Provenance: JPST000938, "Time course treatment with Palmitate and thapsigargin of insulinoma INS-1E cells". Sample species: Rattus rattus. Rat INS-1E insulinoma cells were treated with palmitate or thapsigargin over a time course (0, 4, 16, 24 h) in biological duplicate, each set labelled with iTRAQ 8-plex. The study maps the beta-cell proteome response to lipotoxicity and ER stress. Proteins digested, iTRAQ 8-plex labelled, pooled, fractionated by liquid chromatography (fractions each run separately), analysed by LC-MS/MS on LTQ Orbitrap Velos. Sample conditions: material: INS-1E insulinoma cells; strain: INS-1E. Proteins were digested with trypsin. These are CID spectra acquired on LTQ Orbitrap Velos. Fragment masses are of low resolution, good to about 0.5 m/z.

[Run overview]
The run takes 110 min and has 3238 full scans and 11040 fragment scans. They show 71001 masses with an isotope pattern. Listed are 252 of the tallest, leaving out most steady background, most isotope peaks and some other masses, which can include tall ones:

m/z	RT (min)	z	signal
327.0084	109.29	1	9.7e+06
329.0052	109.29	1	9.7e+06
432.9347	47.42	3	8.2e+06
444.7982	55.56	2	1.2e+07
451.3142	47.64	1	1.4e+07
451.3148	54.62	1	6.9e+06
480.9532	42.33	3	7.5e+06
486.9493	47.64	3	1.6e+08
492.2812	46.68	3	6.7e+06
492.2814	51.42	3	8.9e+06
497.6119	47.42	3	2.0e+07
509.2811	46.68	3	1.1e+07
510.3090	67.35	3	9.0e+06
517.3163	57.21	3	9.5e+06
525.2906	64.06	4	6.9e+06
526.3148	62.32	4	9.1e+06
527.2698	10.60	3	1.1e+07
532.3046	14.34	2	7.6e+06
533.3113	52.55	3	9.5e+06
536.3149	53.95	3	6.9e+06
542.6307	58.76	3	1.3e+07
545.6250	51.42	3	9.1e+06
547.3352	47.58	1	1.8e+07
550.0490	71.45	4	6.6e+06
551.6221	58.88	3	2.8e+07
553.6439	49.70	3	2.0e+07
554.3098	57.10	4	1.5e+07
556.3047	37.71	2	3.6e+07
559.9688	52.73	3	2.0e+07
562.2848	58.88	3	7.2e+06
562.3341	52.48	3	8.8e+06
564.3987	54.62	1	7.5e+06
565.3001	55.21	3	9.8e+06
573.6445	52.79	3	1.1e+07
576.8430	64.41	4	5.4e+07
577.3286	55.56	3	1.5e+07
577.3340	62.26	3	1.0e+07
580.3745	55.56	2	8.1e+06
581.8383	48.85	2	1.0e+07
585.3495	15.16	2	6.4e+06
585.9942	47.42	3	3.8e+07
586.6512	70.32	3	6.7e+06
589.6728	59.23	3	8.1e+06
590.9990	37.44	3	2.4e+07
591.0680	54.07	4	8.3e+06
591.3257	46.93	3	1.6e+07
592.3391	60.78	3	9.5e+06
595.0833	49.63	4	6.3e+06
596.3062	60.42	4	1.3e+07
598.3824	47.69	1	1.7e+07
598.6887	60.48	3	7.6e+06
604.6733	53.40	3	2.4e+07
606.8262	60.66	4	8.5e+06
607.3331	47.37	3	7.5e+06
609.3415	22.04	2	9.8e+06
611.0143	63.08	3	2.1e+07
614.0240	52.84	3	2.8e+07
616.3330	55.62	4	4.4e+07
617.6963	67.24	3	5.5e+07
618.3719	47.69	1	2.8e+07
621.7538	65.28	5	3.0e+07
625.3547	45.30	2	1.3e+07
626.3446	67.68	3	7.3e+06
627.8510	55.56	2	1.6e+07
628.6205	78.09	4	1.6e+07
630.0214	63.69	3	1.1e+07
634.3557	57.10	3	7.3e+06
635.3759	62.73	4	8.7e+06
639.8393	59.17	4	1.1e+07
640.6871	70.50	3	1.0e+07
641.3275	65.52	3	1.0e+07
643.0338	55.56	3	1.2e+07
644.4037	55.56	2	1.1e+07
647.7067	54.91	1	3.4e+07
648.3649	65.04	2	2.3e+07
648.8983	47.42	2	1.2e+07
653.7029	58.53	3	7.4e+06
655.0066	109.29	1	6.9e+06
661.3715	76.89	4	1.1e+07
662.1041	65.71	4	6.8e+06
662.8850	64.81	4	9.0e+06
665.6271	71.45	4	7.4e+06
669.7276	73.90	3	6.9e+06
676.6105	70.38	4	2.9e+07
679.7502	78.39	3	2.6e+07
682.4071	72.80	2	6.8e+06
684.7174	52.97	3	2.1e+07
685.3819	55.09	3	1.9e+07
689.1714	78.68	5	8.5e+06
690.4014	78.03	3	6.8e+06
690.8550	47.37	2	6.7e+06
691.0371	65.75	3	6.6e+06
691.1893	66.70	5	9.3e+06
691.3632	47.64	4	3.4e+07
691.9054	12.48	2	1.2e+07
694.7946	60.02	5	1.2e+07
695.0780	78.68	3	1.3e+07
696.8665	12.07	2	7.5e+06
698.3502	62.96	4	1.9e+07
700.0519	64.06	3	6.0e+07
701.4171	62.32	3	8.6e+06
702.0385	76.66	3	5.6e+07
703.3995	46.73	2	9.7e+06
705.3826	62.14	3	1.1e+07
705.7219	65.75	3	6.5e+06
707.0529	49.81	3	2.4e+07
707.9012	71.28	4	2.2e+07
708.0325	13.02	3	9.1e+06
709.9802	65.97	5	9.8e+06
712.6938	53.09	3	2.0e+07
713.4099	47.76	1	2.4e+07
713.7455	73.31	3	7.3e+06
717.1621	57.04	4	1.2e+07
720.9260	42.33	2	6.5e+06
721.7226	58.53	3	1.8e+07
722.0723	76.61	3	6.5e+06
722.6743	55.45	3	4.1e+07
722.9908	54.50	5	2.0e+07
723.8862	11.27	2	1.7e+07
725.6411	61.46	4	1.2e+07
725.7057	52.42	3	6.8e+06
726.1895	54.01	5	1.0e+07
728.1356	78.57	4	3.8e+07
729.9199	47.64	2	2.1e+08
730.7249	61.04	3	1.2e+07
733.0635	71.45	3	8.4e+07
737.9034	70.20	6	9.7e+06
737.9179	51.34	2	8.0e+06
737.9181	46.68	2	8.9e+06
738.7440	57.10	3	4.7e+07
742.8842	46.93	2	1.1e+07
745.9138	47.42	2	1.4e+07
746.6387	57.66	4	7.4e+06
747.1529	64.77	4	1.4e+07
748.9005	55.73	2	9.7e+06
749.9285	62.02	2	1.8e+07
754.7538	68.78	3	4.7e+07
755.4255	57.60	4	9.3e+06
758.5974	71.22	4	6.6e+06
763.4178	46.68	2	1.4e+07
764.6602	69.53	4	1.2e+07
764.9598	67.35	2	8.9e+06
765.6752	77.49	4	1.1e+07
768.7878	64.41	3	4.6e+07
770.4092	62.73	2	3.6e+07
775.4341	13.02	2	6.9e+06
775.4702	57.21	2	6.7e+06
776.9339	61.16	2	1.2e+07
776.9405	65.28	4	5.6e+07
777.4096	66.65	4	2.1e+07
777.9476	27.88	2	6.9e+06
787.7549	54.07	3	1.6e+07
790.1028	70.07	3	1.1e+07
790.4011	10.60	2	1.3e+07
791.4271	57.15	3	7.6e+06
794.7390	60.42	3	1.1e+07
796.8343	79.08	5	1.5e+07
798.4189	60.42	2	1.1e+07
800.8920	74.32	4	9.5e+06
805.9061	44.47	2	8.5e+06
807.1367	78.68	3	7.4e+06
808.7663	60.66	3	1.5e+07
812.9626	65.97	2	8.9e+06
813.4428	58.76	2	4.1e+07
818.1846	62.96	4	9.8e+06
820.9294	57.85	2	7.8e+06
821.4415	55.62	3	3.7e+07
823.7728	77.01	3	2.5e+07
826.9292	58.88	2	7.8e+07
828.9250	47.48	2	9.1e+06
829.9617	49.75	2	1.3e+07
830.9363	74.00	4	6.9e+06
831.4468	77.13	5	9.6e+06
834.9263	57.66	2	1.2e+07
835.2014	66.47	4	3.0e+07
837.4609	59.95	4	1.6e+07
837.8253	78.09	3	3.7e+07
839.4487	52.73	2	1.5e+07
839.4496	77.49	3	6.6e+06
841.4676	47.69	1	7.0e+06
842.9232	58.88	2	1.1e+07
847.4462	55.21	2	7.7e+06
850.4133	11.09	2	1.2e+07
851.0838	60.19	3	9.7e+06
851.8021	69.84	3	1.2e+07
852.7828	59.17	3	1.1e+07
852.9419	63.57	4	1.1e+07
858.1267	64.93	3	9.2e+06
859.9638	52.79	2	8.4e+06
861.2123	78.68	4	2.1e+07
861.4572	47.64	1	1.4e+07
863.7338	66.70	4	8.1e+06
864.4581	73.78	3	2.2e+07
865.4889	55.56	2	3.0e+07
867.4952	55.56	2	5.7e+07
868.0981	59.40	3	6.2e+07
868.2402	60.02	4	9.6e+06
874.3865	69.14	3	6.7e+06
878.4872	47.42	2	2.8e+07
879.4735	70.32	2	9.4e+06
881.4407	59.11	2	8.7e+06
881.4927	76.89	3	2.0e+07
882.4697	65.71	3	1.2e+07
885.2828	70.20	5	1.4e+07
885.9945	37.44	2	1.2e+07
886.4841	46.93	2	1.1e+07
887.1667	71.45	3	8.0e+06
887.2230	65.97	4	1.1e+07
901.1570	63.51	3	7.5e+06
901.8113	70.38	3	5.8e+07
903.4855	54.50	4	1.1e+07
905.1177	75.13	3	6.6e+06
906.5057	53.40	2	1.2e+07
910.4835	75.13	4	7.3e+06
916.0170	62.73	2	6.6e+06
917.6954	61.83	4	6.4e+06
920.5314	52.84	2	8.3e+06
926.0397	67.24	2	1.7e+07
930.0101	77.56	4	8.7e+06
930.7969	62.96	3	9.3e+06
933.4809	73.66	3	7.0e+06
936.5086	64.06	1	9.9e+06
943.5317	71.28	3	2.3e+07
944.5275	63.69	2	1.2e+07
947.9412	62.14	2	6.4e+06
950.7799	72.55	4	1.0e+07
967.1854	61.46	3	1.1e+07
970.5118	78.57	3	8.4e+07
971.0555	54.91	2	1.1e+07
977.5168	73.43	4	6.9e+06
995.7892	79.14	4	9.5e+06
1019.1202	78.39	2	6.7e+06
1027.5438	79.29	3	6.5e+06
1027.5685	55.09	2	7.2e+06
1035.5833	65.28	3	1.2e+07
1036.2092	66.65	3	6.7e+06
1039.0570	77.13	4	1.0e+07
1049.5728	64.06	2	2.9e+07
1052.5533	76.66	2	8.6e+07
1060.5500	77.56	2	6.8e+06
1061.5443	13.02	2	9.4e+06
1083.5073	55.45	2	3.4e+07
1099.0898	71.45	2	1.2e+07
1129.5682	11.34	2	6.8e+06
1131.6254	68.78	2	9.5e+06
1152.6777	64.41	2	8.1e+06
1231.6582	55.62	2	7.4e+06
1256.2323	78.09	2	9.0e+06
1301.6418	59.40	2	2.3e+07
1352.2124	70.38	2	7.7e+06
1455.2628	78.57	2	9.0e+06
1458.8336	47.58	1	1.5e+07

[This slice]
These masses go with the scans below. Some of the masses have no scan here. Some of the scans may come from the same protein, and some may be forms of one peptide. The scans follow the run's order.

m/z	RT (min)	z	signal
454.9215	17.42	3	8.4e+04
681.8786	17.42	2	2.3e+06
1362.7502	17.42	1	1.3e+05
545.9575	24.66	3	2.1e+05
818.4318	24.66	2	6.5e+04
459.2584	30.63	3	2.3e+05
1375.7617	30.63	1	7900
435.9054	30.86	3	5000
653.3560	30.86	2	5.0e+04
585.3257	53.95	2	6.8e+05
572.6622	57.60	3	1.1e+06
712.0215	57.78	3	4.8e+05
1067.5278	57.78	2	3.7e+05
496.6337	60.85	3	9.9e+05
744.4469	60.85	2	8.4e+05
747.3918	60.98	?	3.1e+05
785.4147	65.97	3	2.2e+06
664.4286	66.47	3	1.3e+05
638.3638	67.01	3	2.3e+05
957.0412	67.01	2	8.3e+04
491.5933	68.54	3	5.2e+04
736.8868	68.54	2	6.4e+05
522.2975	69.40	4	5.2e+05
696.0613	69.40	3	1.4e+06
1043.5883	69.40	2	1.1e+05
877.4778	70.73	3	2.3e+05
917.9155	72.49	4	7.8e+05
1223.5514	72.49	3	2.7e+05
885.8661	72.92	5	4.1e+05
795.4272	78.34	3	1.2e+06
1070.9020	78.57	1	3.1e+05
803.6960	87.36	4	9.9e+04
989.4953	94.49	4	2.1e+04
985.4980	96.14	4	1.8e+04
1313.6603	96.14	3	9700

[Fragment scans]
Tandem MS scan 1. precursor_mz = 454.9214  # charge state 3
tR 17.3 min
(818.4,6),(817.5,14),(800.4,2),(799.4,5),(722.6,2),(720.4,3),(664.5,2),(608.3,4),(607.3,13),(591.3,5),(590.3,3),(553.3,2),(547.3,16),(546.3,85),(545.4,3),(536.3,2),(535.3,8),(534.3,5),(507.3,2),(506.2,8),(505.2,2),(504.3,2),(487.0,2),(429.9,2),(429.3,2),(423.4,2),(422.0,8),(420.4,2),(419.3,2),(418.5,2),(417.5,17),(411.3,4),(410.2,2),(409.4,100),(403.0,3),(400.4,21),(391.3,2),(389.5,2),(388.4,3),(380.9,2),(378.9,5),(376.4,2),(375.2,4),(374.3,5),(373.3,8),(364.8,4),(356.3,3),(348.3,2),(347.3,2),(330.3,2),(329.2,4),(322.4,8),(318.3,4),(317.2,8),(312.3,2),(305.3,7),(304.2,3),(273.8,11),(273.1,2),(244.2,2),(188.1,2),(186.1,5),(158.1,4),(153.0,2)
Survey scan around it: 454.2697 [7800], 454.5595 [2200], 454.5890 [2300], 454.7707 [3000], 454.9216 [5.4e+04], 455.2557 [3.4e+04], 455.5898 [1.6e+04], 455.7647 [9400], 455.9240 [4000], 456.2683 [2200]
Top candidate: (+42.01)-AK(+304.21)PLTDSER (secure, 98%)
From: Glycogen phosphorylase, brain form (Pygb, P53534, Rattus norvegicus)
Fragment annotation: {"y3": 391.3, "y4": 506.2, "y5": 607.3, "y6": 720.4, "y7": 817.5, "y7^2": 409.4, "y8^3": 417.5, "b2": 546.3, "b2^2": 273.8, "b3^2": 322.4, "b4^2": 378.9, "y3-H2O": 373.3, "y7-H2O^2": 400.4, "y4 13C": 507.3, "b2 13C": 547.3, "y5 13C": 608.3, "y7 13C": 818.4}

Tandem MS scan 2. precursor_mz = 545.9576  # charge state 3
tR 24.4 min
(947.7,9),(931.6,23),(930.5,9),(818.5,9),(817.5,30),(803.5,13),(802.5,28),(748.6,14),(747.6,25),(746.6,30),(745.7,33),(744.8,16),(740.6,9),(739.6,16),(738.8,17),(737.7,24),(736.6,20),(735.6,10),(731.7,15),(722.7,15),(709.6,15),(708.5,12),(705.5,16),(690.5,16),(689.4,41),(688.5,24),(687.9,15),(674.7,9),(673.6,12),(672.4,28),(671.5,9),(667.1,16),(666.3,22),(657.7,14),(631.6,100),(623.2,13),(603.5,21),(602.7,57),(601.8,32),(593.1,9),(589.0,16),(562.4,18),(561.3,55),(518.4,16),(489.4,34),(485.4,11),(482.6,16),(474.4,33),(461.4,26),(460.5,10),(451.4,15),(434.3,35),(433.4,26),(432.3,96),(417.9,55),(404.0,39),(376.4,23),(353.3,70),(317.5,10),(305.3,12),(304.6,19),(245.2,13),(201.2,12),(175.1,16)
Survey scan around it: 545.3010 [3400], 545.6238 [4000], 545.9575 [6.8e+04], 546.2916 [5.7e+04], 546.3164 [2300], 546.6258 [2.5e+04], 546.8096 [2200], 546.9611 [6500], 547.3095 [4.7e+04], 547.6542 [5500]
Top candidate: (+304.21)-ERDELQEGLSR (secure, 99%)
From: Rab GTPase-binding effector protein 2 (Rabep2, Q62835, Rattus norvegicus)
Fragment annotation: {"y1": 175.1, "y4": 432.3, "y5": 561.3, "y6": 689.4, "y7": 802.5, "y8": 931.6, "y10^2": 601.8, "b1": 434.3, "b3": 705.5, "b3^2": 353.3, "b4^2": 417.9, "b5": 947.7, "b5^2": 474.4, "b7^2": 602.7, "b8^2": 631.6, "b9^2": 687.9, "b10^2": 731.7, "y2-NH3": 245.2, "y6-NH3": 672.4, "b4-NH3": 817.5, "y4 13C": 433.4, "y5 13C": 562.4, "y6-NH3 13C": 673.6, "y6 13C": 690.5, "y7 13C": 803.5, "b4-NH3 13C": 818.5}

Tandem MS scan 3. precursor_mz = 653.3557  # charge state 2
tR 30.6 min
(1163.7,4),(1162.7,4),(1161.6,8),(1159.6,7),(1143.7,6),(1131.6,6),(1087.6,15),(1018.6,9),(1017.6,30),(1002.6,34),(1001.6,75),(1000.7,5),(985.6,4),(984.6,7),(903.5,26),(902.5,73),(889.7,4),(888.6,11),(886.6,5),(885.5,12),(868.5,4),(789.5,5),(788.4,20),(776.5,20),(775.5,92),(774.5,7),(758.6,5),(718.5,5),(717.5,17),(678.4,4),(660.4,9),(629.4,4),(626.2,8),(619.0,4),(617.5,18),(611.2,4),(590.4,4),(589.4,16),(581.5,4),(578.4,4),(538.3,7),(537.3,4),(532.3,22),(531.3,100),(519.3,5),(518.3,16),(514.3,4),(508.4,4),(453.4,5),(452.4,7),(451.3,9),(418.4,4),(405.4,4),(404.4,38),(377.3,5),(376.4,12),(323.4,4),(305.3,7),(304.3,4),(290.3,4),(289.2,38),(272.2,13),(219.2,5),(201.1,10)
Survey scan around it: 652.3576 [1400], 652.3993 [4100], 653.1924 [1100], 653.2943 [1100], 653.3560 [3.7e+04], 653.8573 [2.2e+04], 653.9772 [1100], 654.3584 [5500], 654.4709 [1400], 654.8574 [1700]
Top candidate: (+304.21)-VNAADIENR (secure, 99%)
From: Tyrosine-protein phosphatase non-receptor type 6 (Ptpn6, P81718, Rattus norvegicus)
Fragment annotation: {"y2": 289.2, "y3": 418.4, "y4": 531.3, "y6": 717.5, "y7": 788.4, "y8": 902.5, "b1": 404.4, "b2": 518.3, "b3": 589.4, "b4": 660.4, "b5": 775.5, "b6": 888.6, "b7": 1017.6, "b8": 1131.6, "y2-NH3": 272.2, "y4-NH3": 514.3, "y5-NH3": 629.4, "y8-NH3": 885.5, "b5-NH3": 758.6, "b7-NH3": 1000.7, "a1": 376.4, "b1 13C": 405.4, "b2 13C": 519.3, "y4 13C": 532.3, "b3 13C": 590.4, "y6 13C": 718.5, "b5 13C": 776.5, "y7 13C": 789.5, "y8-NH3 13C": 886.6, "b6 13C": 889.7, "y8 13C": 903.5, "b7 13C": 1018.6}

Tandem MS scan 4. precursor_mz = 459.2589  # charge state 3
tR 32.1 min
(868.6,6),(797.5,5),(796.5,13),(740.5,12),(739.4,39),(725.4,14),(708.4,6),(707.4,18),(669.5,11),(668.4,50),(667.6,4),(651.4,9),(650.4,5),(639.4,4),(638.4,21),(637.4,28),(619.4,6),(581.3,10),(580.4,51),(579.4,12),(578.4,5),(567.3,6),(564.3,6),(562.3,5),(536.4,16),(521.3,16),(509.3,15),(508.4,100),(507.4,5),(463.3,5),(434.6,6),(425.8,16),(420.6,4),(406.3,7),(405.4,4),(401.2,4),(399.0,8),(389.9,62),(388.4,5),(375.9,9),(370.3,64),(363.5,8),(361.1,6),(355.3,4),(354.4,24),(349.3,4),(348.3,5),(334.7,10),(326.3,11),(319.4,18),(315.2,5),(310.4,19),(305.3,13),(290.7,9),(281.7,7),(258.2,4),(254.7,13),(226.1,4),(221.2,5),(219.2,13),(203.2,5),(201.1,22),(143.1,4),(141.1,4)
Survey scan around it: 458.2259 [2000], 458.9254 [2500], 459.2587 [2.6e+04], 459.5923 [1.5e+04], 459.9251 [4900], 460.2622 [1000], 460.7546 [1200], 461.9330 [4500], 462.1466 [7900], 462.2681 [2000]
Top candidate: (+304.21)-TDFAEGK(+304.21) (secure, 99%)
From: DnaJ heat shock protein family (Hsp40) member C13 (Dnajc13, A0A8I6AFJ7, Rattus norvegicus)
Fragment annotation: {"y2": 508.4, "y2^2": 254.7, "y3": 637.4, "y3^2": 319.4, "b1": 406.3, "b2": 521.3, "b3": 668.4, "b3^2": 334.7, "b4": 739.4, "b4^2": 370.3, "b5": 868.6, "b6^2": 463.3, "y3-H2O": 619.4, "b3-H2O": 650.4, "b5-H2O^2": 425.8, "y2 13C": 509.3, "b3 13C": 669.5, "b4 13C": 740.5}

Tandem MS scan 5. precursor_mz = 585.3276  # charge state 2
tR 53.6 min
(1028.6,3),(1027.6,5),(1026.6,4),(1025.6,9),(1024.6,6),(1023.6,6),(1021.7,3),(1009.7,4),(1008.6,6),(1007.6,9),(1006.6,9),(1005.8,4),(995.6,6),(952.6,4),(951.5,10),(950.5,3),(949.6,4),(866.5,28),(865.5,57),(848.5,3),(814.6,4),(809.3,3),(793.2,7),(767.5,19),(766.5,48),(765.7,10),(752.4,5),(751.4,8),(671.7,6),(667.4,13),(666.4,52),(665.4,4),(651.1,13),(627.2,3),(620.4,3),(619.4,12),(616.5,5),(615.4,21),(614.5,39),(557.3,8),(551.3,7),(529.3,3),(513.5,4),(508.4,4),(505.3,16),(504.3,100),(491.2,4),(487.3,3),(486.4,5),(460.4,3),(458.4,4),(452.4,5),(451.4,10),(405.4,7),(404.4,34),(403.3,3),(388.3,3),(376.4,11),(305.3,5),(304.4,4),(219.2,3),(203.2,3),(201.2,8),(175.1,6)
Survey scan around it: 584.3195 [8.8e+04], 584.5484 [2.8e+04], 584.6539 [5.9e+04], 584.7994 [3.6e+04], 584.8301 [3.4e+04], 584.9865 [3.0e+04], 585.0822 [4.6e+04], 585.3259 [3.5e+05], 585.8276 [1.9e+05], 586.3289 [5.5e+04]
Top candidate: (+304.21)-VFDVTER (secure, 99%)
From: NAD-dependent protein deacetylase sirtuin-7 (Sirt7, B2RZ55, Rattus norvegicus)
Fragment annotation: {"y1": 175.1, "y4": 504.3, "y5": 619.4, "y6": 766.5, "b1": 404.4, "b2": 551.3, "b3": 666.4, "b4": 765.7, "b6": 995.6, "y3-NH3": 388.3, "b5-H2O": 848.5, "a1": 376.4, "y4 13C": 505.3, "y5 13C": 620.4, "b3 13C": 667.4, "y6 13C": 767.5}

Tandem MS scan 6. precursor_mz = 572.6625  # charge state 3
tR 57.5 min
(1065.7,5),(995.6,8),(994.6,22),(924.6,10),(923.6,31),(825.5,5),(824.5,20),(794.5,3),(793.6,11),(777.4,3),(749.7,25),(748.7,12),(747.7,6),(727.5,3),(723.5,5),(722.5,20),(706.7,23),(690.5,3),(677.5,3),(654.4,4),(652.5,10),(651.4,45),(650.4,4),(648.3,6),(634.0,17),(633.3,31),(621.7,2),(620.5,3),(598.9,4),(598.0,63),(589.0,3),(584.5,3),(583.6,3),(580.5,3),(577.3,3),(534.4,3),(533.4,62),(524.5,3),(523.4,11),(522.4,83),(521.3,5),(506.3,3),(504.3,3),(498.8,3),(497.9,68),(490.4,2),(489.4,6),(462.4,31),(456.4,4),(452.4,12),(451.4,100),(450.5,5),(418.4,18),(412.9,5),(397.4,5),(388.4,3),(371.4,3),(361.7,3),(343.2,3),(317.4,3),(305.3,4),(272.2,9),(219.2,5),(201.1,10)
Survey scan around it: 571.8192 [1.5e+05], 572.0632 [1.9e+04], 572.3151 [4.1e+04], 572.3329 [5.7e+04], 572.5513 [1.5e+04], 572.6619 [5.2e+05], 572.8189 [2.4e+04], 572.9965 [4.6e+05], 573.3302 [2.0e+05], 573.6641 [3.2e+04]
Top candidate: (+304.21)-LSDGFVAAEAK(+304.21) (secure, 99%)
From: RPTOR independent companion of MTOR, complex 2 (Rictor, A0A8I5ZNG4, Rattus norvegicus)
Fragment annotation: {"y1": 451.4, "y2": 522.4, "y3": 651.4, "y4": 722.5, "y5": 793.6, "y5^2": 397.4, "b1": 418.4, "b3": 620.5, "b4": 677.5, "b5": 824.5, "b5^2": 412.9, "b6": 923.6, "b6^2": 462.4, "b7": 994.6, "b7^2": 497.9, "b8": 1065.7, "b8^2": 533.4, "b9^2": 598.0, "b10^2": 633.3, "y1 13C": 452.4, "y2 13C": 523.4, "y3 13C": 652.5, "y4 13C": 723.5, "y5 13C": 794.5, "b5 13C": 825.5, "b6 13C": 924.6, "b7 13C": 995.6}

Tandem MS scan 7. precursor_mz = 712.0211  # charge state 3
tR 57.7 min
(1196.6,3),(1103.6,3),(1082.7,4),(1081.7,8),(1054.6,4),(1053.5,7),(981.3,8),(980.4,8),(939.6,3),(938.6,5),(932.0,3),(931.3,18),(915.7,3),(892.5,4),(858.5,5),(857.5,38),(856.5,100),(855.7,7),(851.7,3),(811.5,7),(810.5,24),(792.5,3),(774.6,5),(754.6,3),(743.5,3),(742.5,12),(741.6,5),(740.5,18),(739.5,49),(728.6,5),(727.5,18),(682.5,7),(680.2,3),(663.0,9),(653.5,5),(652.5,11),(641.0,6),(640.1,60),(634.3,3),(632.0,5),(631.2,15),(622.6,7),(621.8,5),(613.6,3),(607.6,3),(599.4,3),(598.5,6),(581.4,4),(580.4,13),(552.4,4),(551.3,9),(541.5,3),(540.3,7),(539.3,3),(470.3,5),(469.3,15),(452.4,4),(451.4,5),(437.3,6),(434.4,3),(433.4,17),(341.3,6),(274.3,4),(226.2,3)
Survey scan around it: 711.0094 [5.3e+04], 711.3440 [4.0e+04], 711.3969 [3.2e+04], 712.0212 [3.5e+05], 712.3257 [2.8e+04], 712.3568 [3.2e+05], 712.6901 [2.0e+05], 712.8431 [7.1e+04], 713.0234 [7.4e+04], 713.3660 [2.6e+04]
Top candidate: (+304.21)-QFFEPQDQASTNYVR (secure, 99%)
From: Similar to expressed sequence AW413625 (Predicted) (Fam111a, A6I0E1, Rattus norvegicus)
Fragment annotation: {"y2": 274.3, "y3": 437.3, "y4": 551.3, "y5": 652.5, "y6": 739.5, "y7": 810.5, "y8": 938.6, "y9": 1053.5, "y11^2": 640.1, "y14^2": 851.7, "b1": 433.4, "b2": 580.4, "b3": 727.5, "b4": 856.5, "b6": 1081.7, "b7": 1196.6, "b8^2": 663.0, "b13^2": 931.3, "b14^2": 980.4, "y11-H2O^2": 631.2, "b1 13C": 434.4, "b2 13C": 581.4, "y5 13C": 653.5, "b3 13C": 728.6, "y6 13C": 740.5, "y7 13C": 811.5, "b4 13C": 857.5, "y8 13C": 939.6, "y9 13C": 1054.6, "b6 13C": 1082.7}

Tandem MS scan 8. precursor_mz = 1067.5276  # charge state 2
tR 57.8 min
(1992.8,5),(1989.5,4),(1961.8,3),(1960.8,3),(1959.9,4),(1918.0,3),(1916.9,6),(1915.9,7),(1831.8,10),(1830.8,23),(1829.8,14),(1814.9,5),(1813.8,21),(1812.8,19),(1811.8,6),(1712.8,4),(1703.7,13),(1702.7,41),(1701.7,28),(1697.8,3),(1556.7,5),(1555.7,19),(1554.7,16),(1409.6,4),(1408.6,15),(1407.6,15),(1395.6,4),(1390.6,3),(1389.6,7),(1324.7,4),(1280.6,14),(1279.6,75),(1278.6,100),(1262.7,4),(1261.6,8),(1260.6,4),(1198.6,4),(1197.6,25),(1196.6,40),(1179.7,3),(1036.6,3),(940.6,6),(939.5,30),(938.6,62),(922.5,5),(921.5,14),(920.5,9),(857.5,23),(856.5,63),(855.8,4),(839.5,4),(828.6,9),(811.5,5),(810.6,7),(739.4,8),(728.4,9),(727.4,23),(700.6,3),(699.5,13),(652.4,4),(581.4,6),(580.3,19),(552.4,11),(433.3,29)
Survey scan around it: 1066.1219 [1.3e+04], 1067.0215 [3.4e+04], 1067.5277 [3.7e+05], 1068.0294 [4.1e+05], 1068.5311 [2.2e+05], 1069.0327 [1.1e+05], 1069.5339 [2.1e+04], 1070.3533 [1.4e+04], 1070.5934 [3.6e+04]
The same neutral mass as scan 7, at another charge and at about the same time. The peaks in common include scan 7's b1, b2, b3, b4, b7, y5, y6 and y8.
Top candidate: (+304.21)-QFFEPQDQASTNYVR (secure, 99%)
From: Similar to expressed sequence AW413625 (Predicted) (Fam111a, A6I0E1, Rattus norvegicus)
Fragment annotation: {"y5": 652.4, "y6": 739.4, "y8": 938.6, "y11": 1278.6, "y12": 1407.6, "y13": 1554.7, "y14": 1701.7, "b1": 433.3, "b2": 580.3, "b3": 727.4, "b4": 856.5, "b7": 1196.6, "b8": 1324.7, "b9": 1395.6, "b12": 1697.8, "b14": 1959.9, "y8-H2O": 920.5, "y8-NH3": 921.5, "y11-H2O": 1260.6, "y11-NH3": 1261.6, "y12-H2O": 1389.6, "b4-NH3": 839.5, "b7-NH3": 1179.7, "a2": 552.4, "a3": 699.5, "a4": 828.6, "a11": 1555.7, "b2 13C": 581.4, "b3 13C": 728.4, "b4 13C": 857.5, "y8-NH3 13C": 922.5, "y8 13C": 939.5, "b7 13C": 1197.6, "y11-NH3 13C": 1262.7, "y11 13C": 1279.6, "y12 13C": 1408.6, "b14 13C": 1960.8}

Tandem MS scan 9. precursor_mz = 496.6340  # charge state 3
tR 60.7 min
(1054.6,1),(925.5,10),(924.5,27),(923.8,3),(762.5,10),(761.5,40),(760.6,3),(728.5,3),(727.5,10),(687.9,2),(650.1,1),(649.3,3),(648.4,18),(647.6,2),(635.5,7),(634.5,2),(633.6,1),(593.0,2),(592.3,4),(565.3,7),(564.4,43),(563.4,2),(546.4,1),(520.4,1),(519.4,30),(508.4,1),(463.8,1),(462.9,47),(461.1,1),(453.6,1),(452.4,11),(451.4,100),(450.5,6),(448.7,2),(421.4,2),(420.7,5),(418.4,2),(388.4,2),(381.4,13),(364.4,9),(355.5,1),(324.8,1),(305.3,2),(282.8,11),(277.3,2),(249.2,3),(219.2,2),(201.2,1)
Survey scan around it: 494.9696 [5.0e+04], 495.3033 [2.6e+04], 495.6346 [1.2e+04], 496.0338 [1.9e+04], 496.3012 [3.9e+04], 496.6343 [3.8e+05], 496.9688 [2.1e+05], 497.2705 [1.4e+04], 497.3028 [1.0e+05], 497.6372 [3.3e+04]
Top candidate: (+304.21)-DVELYLK(+304.21) (secure, 99%)
From: TBC1 domain family, member 13 (Tbc1d13, A0ABK0LAM5, Rattus norvegicus)
Fragment annotation: {"y1": 451.4, "y2": 564.4, "y2^2": 282.8, "y3": 727.5, "y3^2": 364.4, "y4^2": 420.7, "b3": 648.4, "b4": 761.5, "b4^2": 381.4, "b5": 924.5, "b5^2": 462.9, "b2 or b6^2": 519.4, "y1 13C": 452.4, "y2 13C": 565.3, "b3 13C": 649.3, "y3 13C": 728.5, "b4 13C": 762.5, "b5 13C": 925.5}

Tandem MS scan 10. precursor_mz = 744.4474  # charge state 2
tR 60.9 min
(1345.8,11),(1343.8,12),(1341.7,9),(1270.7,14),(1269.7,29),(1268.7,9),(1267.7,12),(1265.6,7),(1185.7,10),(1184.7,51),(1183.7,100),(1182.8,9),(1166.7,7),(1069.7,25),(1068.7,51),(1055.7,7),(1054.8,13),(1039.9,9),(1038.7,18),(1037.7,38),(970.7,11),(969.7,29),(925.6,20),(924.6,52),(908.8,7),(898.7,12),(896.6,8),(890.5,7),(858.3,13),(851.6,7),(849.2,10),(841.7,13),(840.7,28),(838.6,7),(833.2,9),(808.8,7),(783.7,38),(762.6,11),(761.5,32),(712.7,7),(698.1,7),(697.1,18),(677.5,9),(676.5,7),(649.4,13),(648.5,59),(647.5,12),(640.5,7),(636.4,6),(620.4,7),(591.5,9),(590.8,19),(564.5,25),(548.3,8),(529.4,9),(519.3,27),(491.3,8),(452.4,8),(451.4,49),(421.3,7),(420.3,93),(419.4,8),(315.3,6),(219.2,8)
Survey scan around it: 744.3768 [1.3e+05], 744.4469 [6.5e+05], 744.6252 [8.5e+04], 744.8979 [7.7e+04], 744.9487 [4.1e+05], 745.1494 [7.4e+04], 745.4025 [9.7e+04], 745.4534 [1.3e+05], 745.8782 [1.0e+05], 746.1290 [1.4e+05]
The same neutral mass as scan 9, in a different charge state and at about the same time. Shared peaks include scan 9's b3, b4, b5, y1 and y2.
Top candidate: (+304.21)-DVELYLK(+304.21) (secure, 99%)
From: TBC1 domain family, member 13 (Tbc1d13, A0ABK0LAM5, Rattus norvegicus)
Fragment annotation: {"y1": 451.4, "y2": 564.5, "y4": 840.7, "y5": 969.7, "y6": 1068.7, "b1": 420.3, "b2": 519.3, "b3": 648.5, "b4": 761.5, "b5": 924.6, "b6": 1037.7, "a2": 491.3, "a3": 620.4, "b1 13C": 421.3, "y1 13C": 452.4, "b3 13C": 649.4, "b4 13C": 762.6, "y4 13C": 841.7, "b5 13C": 925.6, "y5 13C": 970.7, "b6 13C": 1038.7, "y6 13C": 1069.7}

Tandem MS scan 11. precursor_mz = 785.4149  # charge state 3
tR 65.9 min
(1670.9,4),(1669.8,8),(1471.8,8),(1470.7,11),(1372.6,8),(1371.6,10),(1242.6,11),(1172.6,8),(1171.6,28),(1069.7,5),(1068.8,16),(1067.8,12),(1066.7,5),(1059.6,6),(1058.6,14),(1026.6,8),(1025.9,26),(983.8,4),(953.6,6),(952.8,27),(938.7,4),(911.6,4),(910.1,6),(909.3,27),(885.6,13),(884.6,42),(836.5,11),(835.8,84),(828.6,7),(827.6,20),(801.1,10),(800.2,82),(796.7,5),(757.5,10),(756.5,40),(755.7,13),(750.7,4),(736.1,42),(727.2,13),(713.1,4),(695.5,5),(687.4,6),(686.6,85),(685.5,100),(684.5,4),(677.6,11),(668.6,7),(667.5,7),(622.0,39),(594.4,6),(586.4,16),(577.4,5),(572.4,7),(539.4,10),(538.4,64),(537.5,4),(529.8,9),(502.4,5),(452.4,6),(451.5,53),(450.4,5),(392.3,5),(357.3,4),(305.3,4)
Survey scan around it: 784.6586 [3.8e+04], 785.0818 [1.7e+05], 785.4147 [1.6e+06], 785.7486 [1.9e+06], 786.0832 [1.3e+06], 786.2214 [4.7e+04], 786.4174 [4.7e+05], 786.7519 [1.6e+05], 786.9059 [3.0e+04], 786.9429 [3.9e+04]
Top candidate: (+304.21)-STTTTDM(+15.99)IAEVGAAFSK(+304.21) (secure, 99%)
From: ATP-dependent (S)-NAD(P)H-hydrate dehydratase (Naxd, D4AAT7, Rattus norvegicus)
Fragment annotation: {"y1": 451.5, "y2": 538.4, "y3": 685.5, "y4": 756.5, "y5": 827.6, "y6": 884.6, "b1": 392.3, "b3": 594.4, "b4": 695.5, "b5": 796.7, "b6": 911.6, "b7": 1058.6, "b7^2": 529.8, "b8": 1171.6, "b8^2": 586.4, "b9": 1242.6, "b9^2": 622.0, "b11": 1470.7, "b11^2": 736.1, "b13^2": 800.2, "b14": 1669.8, "b14^2": 835.8, "b15^2": 909.3, "b16^2": 952.8, "b11-H2O^2": 727.2, "b12-H2O^2": 755.7, "b10-H2O^2 or b4-H2O": 677.6, "y1 13C": 452.4, "y2 13C": 539.4, "y4 13C": 757.5, "y5 13C": 828.6, "y6 13C": 885.6, "b7 13C": 1059.6, "b8 13C": 1172.6, "b11 13C": 1471.8, "b14 13C": 1670.9}

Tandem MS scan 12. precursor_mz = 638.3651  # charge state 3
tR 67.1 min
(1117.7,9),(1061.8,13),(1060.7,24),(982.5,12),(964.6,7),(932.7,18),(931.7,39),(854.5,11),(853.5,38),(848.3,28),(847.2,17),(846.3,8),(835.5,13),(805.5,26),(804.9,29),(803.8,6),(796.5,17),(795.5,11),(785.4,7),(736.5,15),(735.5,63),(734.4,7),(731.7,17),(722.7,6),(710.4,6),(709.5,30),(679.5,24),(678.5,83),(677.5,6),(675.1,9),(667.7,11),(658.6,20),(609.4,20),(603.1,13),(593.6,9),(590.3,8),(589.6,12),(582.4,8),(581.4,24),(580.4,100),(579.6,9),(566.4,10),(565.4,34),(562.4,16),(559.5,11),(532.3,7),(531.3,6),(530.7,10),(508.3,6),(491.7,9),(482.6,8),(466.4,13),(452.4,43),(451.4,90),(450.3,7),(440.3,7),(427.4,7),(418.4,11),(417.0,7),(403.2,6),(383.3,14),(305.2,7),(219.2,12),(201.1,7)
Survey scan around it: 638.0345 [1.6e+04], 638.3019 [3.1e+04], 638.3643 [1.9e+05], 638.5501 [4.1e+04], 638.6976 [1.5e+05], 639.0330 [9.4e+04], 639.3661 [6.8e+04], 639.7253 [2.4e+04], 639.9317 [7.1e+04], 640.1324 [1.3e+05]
Top candidate: (+304.21)-FLLGPVEGSEEK(+304.21) (secure, 99%)
From: Pseudouridylate synthase TRUB2, mitochondrial (Trub2, Q5XFW2, Rattus norvegicus)
Fragment annotation: {"y1": 451.4, "y2": 580.4, "y3": 709.5, "y4": 796.5, "y5": 853.5, "y5^2": 427.4, "y6": 982.5, "y10^2": 675.1, "b2": 565.4, "b3": 678.5, "b4": 735.5, "b6": 931.7, "b6^2": 466.4, "b7": 1060.7, "b8": 1117.7, "b8^2": 559.5, "b9^2": 603.1, "b10^2": 667.7, "y2-H2O": 562.4, "y5-H2O": 835.5, "y6-H2O": 964.6, "y7-H2O^2": 532.3, "y9-H2O^2": 609.4, "b10-H2O^2": 658.6, "b2 13C": 566.4, "y2 13C": 581.4, "b3 13C": 679.5, "y3 13C": 710.4, "b4 13C": 736.5, "y5 13C": 854.5, "b6 13C": 932.7, "b7 13C": 1061.8}

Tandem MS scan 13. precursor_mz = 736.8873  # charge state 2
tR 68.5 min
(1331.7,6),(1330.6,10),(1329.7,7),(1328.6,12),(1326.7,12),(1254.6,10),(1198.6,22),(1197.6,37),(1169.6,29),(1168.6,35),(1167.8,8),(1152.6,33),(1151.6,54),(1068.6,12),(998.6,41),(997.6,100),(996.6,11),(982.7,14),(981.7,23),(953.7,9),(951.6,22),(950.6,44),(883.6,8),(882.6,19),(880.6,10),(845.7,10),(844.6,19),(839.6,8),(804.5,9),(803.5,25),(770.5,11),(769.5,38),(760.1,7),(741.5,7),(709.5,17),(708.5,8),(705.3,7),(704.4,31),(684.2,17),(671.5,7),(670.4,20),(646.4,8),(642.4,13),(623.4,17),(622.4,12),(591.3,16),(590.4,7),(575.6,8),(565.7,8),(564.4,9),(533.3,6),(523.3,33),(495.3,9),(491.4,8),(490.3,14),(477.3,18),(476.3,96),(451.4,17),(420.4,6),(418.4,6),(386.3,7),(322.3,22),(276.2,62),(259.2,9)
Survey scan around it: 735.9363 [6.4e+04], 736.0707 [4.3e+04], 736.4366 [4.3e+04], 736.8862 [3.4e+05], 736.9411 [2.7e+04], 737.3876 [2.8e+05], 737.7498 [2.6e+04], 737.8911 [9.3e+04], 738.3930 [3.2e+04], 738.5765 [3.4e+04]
Top candidate: (+304.21)-W(+31.99)FVLDAETR (probable, 90%)
From: Echinoderm microtubule-associated protein-like 4 (Eml4, A0A0G2K2Z0, Rattus norvegicus)
Fragment annotation: {"y2": 276.2, "y4": 476.3, "y5": 591.3, "y6": 704.4, "y7": 803.5, "y8": 950.6, "b1": 523.3, "b2": 670.4, "b3": 769.5, "b4": 882.6, "b5": 997.6, "b6": 1068.6, "b7": 1197.6, "y2-NH3": 259.2, "a1": 495.3, "a2": 642.4, "a3": 741.5, "y4 13C": 477.3, "b2 13C": 671.5, "y6 13C": 705.3, "b3 13C": 770.5, "y7 13C": 804.5, "b4 13C": 883.6, "y8 13C": 951.6, "b5 13C": 998.6, "b7 13C": 1198.6}

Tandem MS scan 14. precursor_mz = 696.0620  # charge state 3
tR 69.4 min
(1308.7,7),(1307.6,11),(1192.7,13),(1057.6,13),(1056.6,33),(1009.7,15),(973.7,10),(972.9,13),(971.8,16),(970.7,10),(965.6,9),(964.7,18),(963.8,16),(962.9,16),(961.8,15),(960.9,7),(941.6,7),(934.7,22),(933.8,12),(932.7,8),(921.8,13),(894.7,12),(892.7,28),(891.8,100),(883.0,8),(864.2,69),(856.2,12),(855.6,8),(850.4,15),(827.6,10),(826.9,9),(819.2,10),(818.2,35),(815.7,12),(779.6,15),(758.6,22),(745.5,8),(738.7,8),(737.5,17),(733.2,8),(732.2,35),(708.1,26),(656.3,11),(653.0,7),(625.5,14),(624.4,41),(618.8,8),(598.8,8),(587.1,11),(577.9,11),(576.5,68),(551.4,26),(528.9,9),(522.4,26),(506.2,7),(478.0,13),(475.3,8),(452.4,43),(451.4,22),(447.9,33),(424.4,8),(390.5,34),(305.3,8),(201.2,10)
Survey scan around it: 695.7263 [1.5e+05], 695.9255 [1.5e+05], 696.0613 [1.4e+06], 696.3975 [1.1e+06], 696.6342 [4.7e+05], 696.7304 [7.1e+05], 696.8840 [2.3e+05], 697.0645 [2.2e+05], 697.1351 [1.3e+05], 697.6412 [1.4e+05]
Top candidate: (+304.21)-FGDLLNIDDTAK(+304.21)R (secure, 99%)
From: Sorbin and SH3 domain containing 1 (Sorbs1, A0ABK0LDC1, Rattus norvegicus)
Fragment annotation: {"y4": 779.6, "y4^2": 390.5, "y5": 894.7, "y5^2": 447.9, "y6": 1009.7, "y8^2": 618.8, "y10^2": 732.2, "y12^2": 818.2, "b1": 452.4, "b3": 624.4, "b4": 737.5, "b6": 964.7, "b8": 1192.7, "b9": 1307.6, "a1": 424.4, "b3 13C": 625.5, "b4 13C": 738.7, "b6 13C": 965.6, "b9 13C": 1308.7}

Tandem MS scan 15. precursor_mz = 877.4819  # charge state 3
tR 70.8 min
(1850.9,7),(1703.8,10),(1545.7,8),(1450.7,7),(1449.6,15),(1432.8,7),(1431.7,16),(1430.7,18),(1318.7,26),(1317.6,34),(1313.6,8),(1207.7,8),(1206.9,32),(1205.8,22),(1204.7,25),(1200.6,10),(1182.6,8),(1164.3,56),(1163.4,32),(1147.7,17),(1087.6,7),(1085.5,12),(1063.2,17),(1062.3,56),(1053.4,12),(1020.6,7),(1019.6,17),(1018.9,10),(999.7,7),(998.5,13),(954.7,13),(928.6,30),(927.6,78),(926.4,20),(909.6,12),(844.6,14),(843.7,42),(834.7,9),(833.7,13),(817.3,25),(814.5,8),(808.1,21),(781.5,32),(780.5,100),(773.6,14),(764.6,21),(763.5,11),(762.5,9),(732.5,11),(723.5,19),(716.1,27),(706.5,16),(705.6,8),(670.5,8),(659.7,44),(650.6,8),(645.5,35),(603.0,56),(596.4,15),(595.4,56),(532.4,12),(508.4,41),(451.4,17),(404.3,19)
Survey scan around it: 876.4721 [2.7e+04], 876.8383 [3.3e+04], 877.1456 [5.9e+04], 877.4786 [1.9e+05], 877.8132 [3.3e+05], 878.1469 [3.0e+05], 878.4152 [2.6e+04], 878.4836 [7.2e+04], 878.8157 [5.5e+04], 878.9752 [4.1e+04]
Top candidate: (+304.21)-VQLSTGEQGIIDSAFGQSGK(+304.21) (secure, 99%)
From: Selenocysteine-specific elongation factor (Eefsec, A0A8I6AN39, Rattus norvegicus)
Fragment annotation: {"y1": 451.4, "y2": 508.4, "y3": 595.4, "y4": 723.5, "y5": 780.5, "y6": 927.6, "y7": 998.5, "y9": 1200.6, "y10": 1313.6, "b1": 404.3, "b2": 532.4, "b3": 645.5, "b4": 732.5, "b7": 1019.6, "b8": 1147.7, "b9": 1204.7, "b9^2": 603.0, "b10": 1317.6, "b10^2": 659.7, "b11": 1430.7, "b11^2": 716.1, "b12": 1545.7, "b12^2": 773.6, "b13^2": 817.3, "b14": 1703.8, "b15": 1850.9, "b15^2": 926.4, "b16^2": 954.7, "b17^2": 1018.9, "b18^2": 1062.3, "y4-NH3": 706.5, "y5-H2O": 762.5, "y5-NH3": 763.5, "y6-H2O": 909.6, "y9-H2O": 1182.6, "b10-H2O^2": 650.6, "b12-H2O^2": 764.6, "b13-H2O^2": 808.1, "b14-H2O^2": 843.7, "b18-H2O^2": 1053.4, "y3 13C": 596.4, "y5 13C": 781.5, "y6 13C": 928.6, "y7 13C": 999.7, "b7 13C": 1020.6, "b9 13C": 1205.8, "b10 13C": 1318.7, "b11 13C": 1431.7}

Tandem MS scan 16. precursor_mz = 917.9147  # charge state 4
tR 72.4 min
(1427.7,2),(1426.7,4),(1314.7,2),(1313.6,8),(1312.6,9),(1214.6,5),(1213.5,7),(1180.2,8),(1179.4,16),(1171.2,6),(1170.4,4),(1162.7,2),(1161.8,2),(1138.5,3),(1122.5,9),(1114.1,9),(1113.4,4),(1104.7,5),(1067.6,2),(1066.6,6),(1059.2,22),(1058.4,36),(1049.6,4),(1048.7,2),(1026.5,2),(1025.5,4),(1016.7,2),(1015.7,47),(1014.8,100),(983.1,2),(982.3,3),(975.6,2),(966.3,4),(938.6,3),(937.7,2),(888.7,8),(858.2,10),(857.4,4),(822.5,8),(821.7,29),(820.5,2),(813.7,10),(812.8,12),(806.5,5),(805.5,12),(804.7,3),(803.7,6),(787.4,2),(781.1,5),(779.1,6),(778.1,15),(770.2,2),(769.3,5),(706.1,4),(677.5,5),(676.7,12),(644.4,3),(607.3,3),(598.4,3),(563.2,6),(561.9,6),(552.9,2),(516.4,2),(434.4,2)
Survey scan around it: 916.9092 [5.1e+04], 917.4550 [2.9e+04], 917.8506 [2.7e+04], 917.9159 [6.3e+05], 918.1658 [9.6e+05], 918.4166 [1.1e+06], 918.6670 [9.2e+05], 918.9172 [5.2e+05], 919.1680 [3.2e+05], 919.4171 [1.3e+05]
Top candidate: (+304.21)-EELETC(+57.02)M(+15.99)VNQSPGC(+57.02)PDYSILSFM(+15.99)GAFHGR (secure, 99%)
From: 4-aminobutyrate aminotransferase, mitochondrial (Abat, P50554, Rattus norvegicus)
Fragment annotation: {"y4": 516.4, "y6": 644.4, "y8": 938.6, "y9": 1025.5, "y10": 1138.5, "y15^2": 857.4, "y16^2": 937.7, "y18^2": 1014.8, "y19^2": 1058.4, "y21^2": 1179.4, "b1": 434.4, "b4": 805.5, "b6": 1066.6, "b7": 1213.5, "b8": 1312.6, "b9": 1426.7, "b10^2": 778.1, "b11^2": 821.7, "b4-H2O": 787.4, "y18^3 or b3": 676.7, "b4 13C": 806.5, "y9 13C": 1026.5, "b6 13C": 1067.6, "b7 13C": 1214.6, "b8 13C": 1313.6, "b9 13C": 1427.7}

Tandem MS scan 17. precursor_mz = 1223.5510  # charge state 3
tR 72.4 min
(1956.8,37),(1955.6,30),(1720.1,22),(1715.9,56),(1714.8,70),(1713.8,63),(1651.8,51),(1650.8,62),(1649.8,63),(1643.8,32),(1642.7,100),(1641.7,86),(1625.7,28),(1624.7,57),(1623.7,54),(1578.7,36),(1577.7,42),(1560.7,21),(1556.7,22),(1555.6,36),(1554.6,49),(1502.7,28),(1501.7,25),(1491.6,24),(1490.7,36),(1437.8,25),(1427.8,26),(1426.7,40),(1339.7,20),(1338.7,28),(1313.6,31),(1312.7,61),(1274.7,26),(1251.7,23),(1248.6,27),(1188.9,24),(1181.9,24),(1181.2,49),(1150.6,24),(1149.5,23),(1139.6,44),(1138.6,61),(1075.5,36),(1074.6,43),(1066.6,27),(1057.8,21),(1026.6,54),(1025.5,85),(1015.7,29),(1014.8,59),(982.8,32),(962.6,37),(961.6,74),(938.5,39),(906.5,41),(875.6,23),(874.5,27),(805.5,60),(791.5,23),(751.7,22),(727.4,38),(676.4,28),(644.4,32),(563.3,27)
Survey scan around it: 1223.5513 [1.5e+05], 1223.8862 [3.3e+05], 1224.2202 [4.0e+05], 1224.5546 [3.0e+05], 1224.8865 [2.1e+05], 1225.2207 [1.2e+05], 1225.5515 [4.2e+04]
The same neutral mass as scan 16, in a different charge state and at about the same time. The peaks in common include that scan's b6, b8, b9, y6, y8, y9, y10 and y18^2.
Top candidate: (+304.21)-EELETC(+57.02)M(+15.99)VNQSPGC(+57.02)PDYSILSFM(+15.99)GAFHGR (secure, 99%)
From: 4-aminobutyrate aminotransferase, mitochondrial (Abat, P50554, Rattus norvegicus)
Fragment annotation: {"y6": 644.4, "y7": 791.5, "y8": 938.5, "y9": 1025.5, "y10": 1138.6, "y11": 1251.7, "y12": 1338.7, "y13": 1501.7, "y13^2": 751.7, "y15": 1713.8, "y18^2": 1014.8, "y19^2": 1057.8, "b2": 563.3, "b3": 676.4, "b4": 805.5, "b5": 906.5, "b6": 1066.6, "b8": 1312.7, "b9": 1426.7, "b10": 1554.6, "b11": 1641.7, "y9 13C": 1026.6, "y10 13C": 1139.6, "b8 13C": 1313.6, "y12 13C": 1339.7, "b9 13C": 1427.8, "y13 13C": 1502.7, "b10 13C": 1555.6, "b11 13C": 1642.7, "y15 13C": 1714.8}

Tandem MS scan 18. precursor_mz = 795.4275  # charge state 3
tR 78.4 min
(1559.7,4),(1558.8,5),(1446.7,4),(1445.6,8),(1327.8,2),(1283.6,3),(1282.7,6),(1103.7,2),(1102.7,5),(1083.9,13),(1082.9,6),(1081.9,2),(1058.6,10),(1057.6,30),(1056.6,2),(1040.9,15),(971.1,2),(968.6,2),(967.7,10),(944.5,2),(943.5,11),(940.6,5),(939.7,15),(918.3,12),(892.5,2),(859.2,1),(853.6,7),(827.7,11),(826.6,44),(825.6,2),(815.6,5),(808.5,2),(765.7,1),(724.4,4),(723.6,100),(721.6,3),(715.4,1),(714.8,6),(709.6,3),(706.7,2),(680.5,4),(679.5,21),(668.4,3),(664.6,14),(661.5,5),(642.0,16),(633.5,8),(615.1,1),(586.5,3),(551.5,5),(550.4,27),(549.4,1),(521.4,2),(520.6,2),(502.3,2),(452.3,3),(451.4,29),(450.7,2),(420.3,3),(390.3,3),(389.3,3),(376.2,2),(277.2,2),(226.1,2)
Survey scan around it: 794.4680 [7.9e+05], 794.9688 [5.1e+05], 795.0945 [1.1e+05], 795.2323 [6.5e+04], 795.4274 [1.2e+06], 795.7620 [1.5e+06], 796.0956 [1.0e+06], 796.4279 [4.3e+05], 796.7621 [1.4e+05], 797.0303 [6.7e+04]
Top candidate: (+304.21)-DTFFQNPQYIFEVK(+304.21) (secure, 99%)
From: Calpain-5 (Capn5, Q8R4C0, Rattus norvegicus)
Fragment annotation: {"y1": 451.4, "y1^2": 226.1, "y2": 550.4, "y3": 679.5, "y4": 826.6, "y5": 939.7, "y6": 1102.7, "y8": 1327.8, "y8^2": 664.6, "y9^2": 721.6, "b1": 420.3, "b2": 521.4, "b3": 668.4, "b4": 815.6, "b5": 943.5, "b6": 1057.6, "b8": 1282.7, "b8^2": 642.0, "b9": 1445.6, "b9^2": 723.6, "b10": 1558.8, "b11^2": 853.6, "b12^2": 918.3, "b13^2": 967.7, "y3-H2O": 661.5, "y1 13C": 452.3, "y2 13C": 551.5, "y3 13C": 680.5, "y4 13C": 827.7, "y5 13C": 940.6, "b5 13C": 944.5, "b6 13C": 1058.6, "y6 13C": 1103.7, "b8 13C": 1283.6, "b9 13C": 1446.7, "b10 13C": 1559.7}

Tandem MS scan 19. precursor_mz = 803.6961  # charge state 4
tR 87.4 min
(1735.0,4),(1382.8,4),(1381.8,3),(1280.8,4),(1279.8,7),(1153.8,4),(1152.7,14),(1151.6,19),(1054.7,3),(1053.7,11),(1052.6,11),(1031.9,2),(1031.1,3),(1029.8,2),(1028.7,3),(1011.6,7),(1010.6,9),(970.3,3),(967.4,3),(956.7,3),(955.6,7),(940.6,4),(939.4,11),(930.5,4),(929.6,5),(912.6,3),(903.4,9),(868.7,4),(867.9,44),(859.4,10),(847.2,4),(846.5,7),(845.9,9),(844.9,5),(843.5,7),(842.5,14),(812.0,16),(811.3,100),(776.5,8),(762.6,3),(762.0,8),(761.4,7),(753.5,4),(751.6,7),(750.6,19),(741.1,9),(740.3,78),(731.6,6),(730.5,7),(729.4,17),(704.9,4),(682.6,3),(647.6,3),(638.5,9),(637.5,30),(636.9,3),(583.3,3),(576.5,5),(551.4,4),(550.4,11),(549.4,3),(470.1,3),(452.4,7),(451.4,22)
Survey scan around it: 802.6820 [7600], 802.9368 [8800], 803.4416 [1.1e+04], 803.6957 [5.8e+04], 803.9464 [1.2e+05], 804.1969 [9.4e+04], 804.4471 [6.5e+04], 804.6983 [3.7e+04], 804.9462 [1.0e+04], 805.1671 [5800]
Top candidate: (+304.21)-DQVEYLVQQNVIPPFC(+57.02)NLLSVK(+304.21) (secure, 99%)
From: Importin subunit alpha (Kpna3, Q56R18, Rattus norvegicus)
Fragment annotation: {"y1": 451.4, "y2": 550.4, "y3": 637.5, "y4": 750.6, "y9": 1381.8, "y10^2": 740.3, "y12^2": 845.9, "y13^2": 903.4, "y14^2": 967.4, "y15^2": 1031.1, "b4": 776.5, "b5": 939.4, "b6": 1052.6, "b7": 1151.6, "b8": 1279.8, "b11^2": 811.3, "b12^2": 867.9, "b14-H2O^2": 955.6, "y1 13C": 452.4, "y2 13C": 551.4, "y3 13C": 638.5, "y4 13C": 751.6, "b5 13C": 940.6, "b7 13C": 1152.7, "b8 13C": 1280.8}

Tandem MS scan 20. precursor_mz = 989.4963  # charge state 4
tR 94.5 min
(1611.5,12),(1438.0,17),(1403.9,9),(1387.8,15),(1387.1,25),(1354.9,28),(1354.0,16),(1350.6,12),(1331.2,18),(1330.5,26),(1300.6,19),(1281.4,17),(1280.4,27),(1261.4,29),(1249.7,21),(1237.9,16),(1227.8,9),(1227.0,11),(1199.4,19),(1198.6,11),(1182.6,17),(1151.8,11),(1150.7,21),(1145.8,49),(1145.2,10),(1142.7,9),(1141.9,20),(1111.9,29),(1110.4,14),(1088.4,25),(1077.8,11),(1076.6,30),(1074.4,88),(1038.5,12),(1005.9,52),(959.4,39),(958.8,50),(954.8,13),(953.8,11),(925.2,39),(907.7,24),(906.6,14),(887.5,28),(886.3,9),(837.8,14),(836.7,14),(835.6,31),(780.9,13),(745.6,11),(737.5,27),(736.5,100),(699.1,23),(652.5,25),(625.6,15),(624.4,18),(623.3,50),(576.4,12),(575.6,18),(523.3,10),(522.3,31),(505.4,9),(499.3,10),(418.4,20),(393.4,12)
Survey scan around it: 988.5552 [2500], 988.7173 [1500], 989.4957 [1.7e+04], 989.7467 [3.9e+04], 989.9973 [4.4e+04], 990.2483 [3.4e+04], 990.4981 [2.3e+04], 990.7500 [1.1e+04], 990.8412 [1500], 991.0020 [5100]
Top candidate: no reliable match

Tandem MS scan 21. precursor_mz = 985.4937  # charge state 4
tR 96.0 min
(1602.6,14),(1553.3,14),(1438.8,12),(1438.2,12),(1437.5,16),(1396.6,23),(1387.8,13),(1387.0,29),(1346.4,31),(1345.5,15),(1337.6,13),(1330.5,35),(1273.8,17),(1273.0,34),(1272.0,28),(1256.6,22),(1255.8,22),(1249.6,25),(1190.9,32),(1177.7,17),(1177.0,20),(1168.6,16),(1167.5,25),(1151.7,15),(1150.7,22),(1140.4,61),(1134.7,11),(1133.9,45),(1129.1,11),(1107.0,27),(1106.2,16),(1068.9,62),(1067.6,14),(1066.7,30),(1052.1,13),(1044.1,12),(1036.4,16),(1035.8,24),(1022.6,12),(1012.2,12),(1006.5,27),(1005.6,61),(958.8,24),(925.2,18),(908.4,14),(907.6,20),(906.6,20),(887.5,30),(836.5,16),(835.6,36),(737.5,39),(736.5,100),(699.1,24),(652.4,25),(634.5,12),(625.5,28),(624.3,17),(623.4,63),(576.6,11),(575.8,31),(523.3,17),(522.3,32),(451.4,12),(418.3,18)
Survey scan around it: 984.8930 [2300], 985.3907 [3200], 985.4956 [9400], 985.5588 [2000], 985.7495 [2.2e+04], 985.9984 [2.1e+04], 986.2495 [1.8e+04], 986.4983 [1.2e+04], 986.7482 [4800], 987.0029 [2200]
Top candidate: (+304.21)-ISFPSANEVFYNPVQEFNRDLTC(+57.02)AVITEFAR (secure, 99%)
From: tRNA (guanine(26)-N(2))-dimethyltransferase (Trmt1, A0A140UHW6, Rattus norvegicus)
Fragment annotation: {"y4": 522.3, "y5": 623.4, "y6": 736.5, "y7": 835.6, "y8": 906.6, "y9": 1066.7, "y10": 1167.5, "y17^2": 1035.8, "y19^2": 1133.9, "y20^2": 1190.9, "b1": 418.3, "b3": 652.4, "b8": 1150.7, "b9": 1249.6, "b10": 1396.6, "b19^2": 1273.0, "b20^2": 1330.5, "b21^2": 1387.0, "b22^2": 1437.5, "b25^2": 1602.6, "b3-H2O": 634.5, "y6 13C": 737.5, "y9 13C": 1067.6, "b8 13C": 1151.7, "y10 13C": 1168.6}

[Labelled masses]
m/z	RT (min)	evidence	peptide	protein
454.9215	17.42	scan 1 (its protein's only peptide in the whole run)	(+42.01)-AK(+304.21)PLTDSER	Pygb (rests on one peptide)
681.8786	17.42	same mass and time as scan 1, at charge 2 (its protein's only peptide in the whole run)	(+42.01)-AK(+304.21)PLTDSER	Pygb (rests on one peptide)
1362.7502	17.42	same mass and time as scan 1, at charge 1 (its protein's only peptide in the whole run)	(+42.01)-AK(+304.21)PLTDSER	Pygb (rests on one peptide)
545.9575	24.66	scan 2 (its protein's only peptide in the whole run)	(+304.21)-ERDELQEGLSR	Rabep2 (rests on one peptide)
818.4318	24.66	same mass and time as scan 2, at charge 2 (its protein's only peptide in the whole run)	(+304.21)-ERDELQEGLSR	Rabep2 (rests on one peptide)
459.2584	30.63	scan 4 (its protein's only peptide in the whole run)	(+304.21)-TDFAEGK(+304.21)	Dnajc13 (rests on one peptide)
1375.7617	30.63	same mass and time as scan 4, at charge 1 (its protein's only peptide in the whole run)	(+304.21)-TDFAEGK(+304.21)	Dnajc13 (rests on one peptide)
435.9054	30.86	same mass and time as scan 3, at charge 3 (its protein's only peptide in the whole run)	(+304.21)-VNAADIENR	Ptpn6 (rests on one peptide)
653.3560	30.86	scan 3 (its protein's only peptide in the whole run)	(+304.21)-VNAADIENR	Ptpn6 (rests on one peptide)
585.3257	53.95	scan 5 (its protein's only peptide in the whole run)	(+304.21)-VFDVTER	Sirt7 (rests on one peptide)
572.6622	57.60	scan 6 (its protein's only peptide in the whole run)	(+304.21)-LSDGFVAAEAK(+304.21)	Rictor (rests on one peptide)
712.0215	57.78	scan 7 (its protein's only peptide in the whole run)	(+304.21)-QFFEPQDQASTNYVR	Fam111a (rests on one peptide)
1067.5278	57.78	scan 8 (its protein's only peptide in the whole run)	(+304.21)-QFFEPQDQASTNYVR	Fam111a (rests on one peptide)
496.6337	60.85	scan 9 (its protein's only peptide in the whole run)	(+304.21)-DVELYLK(+304.21)	Tbc1d13 (rests on one peptide)
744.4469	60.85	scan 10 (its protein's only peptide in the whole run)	(+304.21)-DVELYLK(+304.21)	Tbc1d13 (rests on one peptide)
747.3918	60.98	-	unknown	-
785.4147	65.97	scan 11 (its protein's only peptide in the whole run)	(+304.21)-STTTTDM(+15.99)IAEVGAAFSK(+304.21)	Naxd (rests on one peptide)
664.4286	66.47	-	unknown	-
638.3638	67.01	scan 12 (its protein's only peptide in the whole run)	(+304.21)-FLLGPVEGSEEK(+304.21)	Trub2 (rests on one peptide)
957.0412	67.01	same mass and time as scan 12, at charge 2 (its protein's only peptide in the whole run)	(+304.21)-FLLGPVEGSEEK(+304.21)	Trub2 (rests on one peptide)
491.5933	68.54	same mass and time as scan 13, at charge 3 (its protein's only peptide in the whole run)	(+304.21)-W(+31.99)FVLDAETR	Eml4 (rests on one peptide)
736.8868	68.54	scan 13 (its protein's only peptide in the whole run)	(+304.21)-W(+31.99)FVLDAETR	Eml4 (rests on one peptide)
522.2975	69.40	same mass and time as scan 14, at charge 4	(+304.21)-FGDLLNIDDTAK(+304.21)R	Sorbs1
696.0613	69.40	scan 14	(+304.21)-FGDLLNIDDTAK(+304.21)R	Sorbs1
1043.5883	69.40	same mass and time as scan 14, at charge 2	(+304.21)-FGDLLNIDDTAK(+304.21)R	Sorbs1
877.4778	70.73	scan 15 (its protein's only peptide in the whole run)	(+304.21)-VQLSTGEQGIIDSAFGQSGK(+304.21)	Eefsec (rests on one peptide)
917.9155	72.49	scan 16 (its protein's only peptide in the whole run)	(+304.21)-EELETC(+57.02)M(+15.99)VNQSPGC(+57.02)PDYSILSFM(+15.99)GAFHGR	Abat (rests on one peptide)
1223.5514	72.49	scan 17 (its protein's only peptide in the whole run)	(+304.21)-EELETC(+57.02)M(+15.99)VNQSPGC(+57.02)PDYSILSFM(+15.99)GAFHGR	Abat (rests on one peptide)
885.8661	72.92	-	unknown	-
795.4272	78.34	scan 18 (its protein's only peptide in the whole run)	(+304.21)-DTFFQNPQYIFEVK(+304.21)	Capn5 (rests on one peptide)
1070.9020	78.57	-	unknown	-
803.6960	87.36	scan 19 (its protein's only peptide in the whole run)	(+304.21)-DQVEYLVQQNVIPPFC(+57.02)NLLSVK(+304.21)	Kpna3 (rests on one peptide)
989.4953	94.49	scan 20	unknown	-
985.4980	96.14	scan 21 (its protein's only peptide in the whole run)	(+304.21)-ISFPSANEVFYNPVQEFNRDLTC(+57.02)AVITEFAR	Trmt1 (rests on one peptide)
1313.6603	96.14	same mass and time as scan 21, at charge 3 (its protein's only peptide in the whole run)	(+304.21)-ISFPSANEVFYNPVQEFNRDLTC(+57.02)AVITEFAR	Trmt1 (rests on one peptide)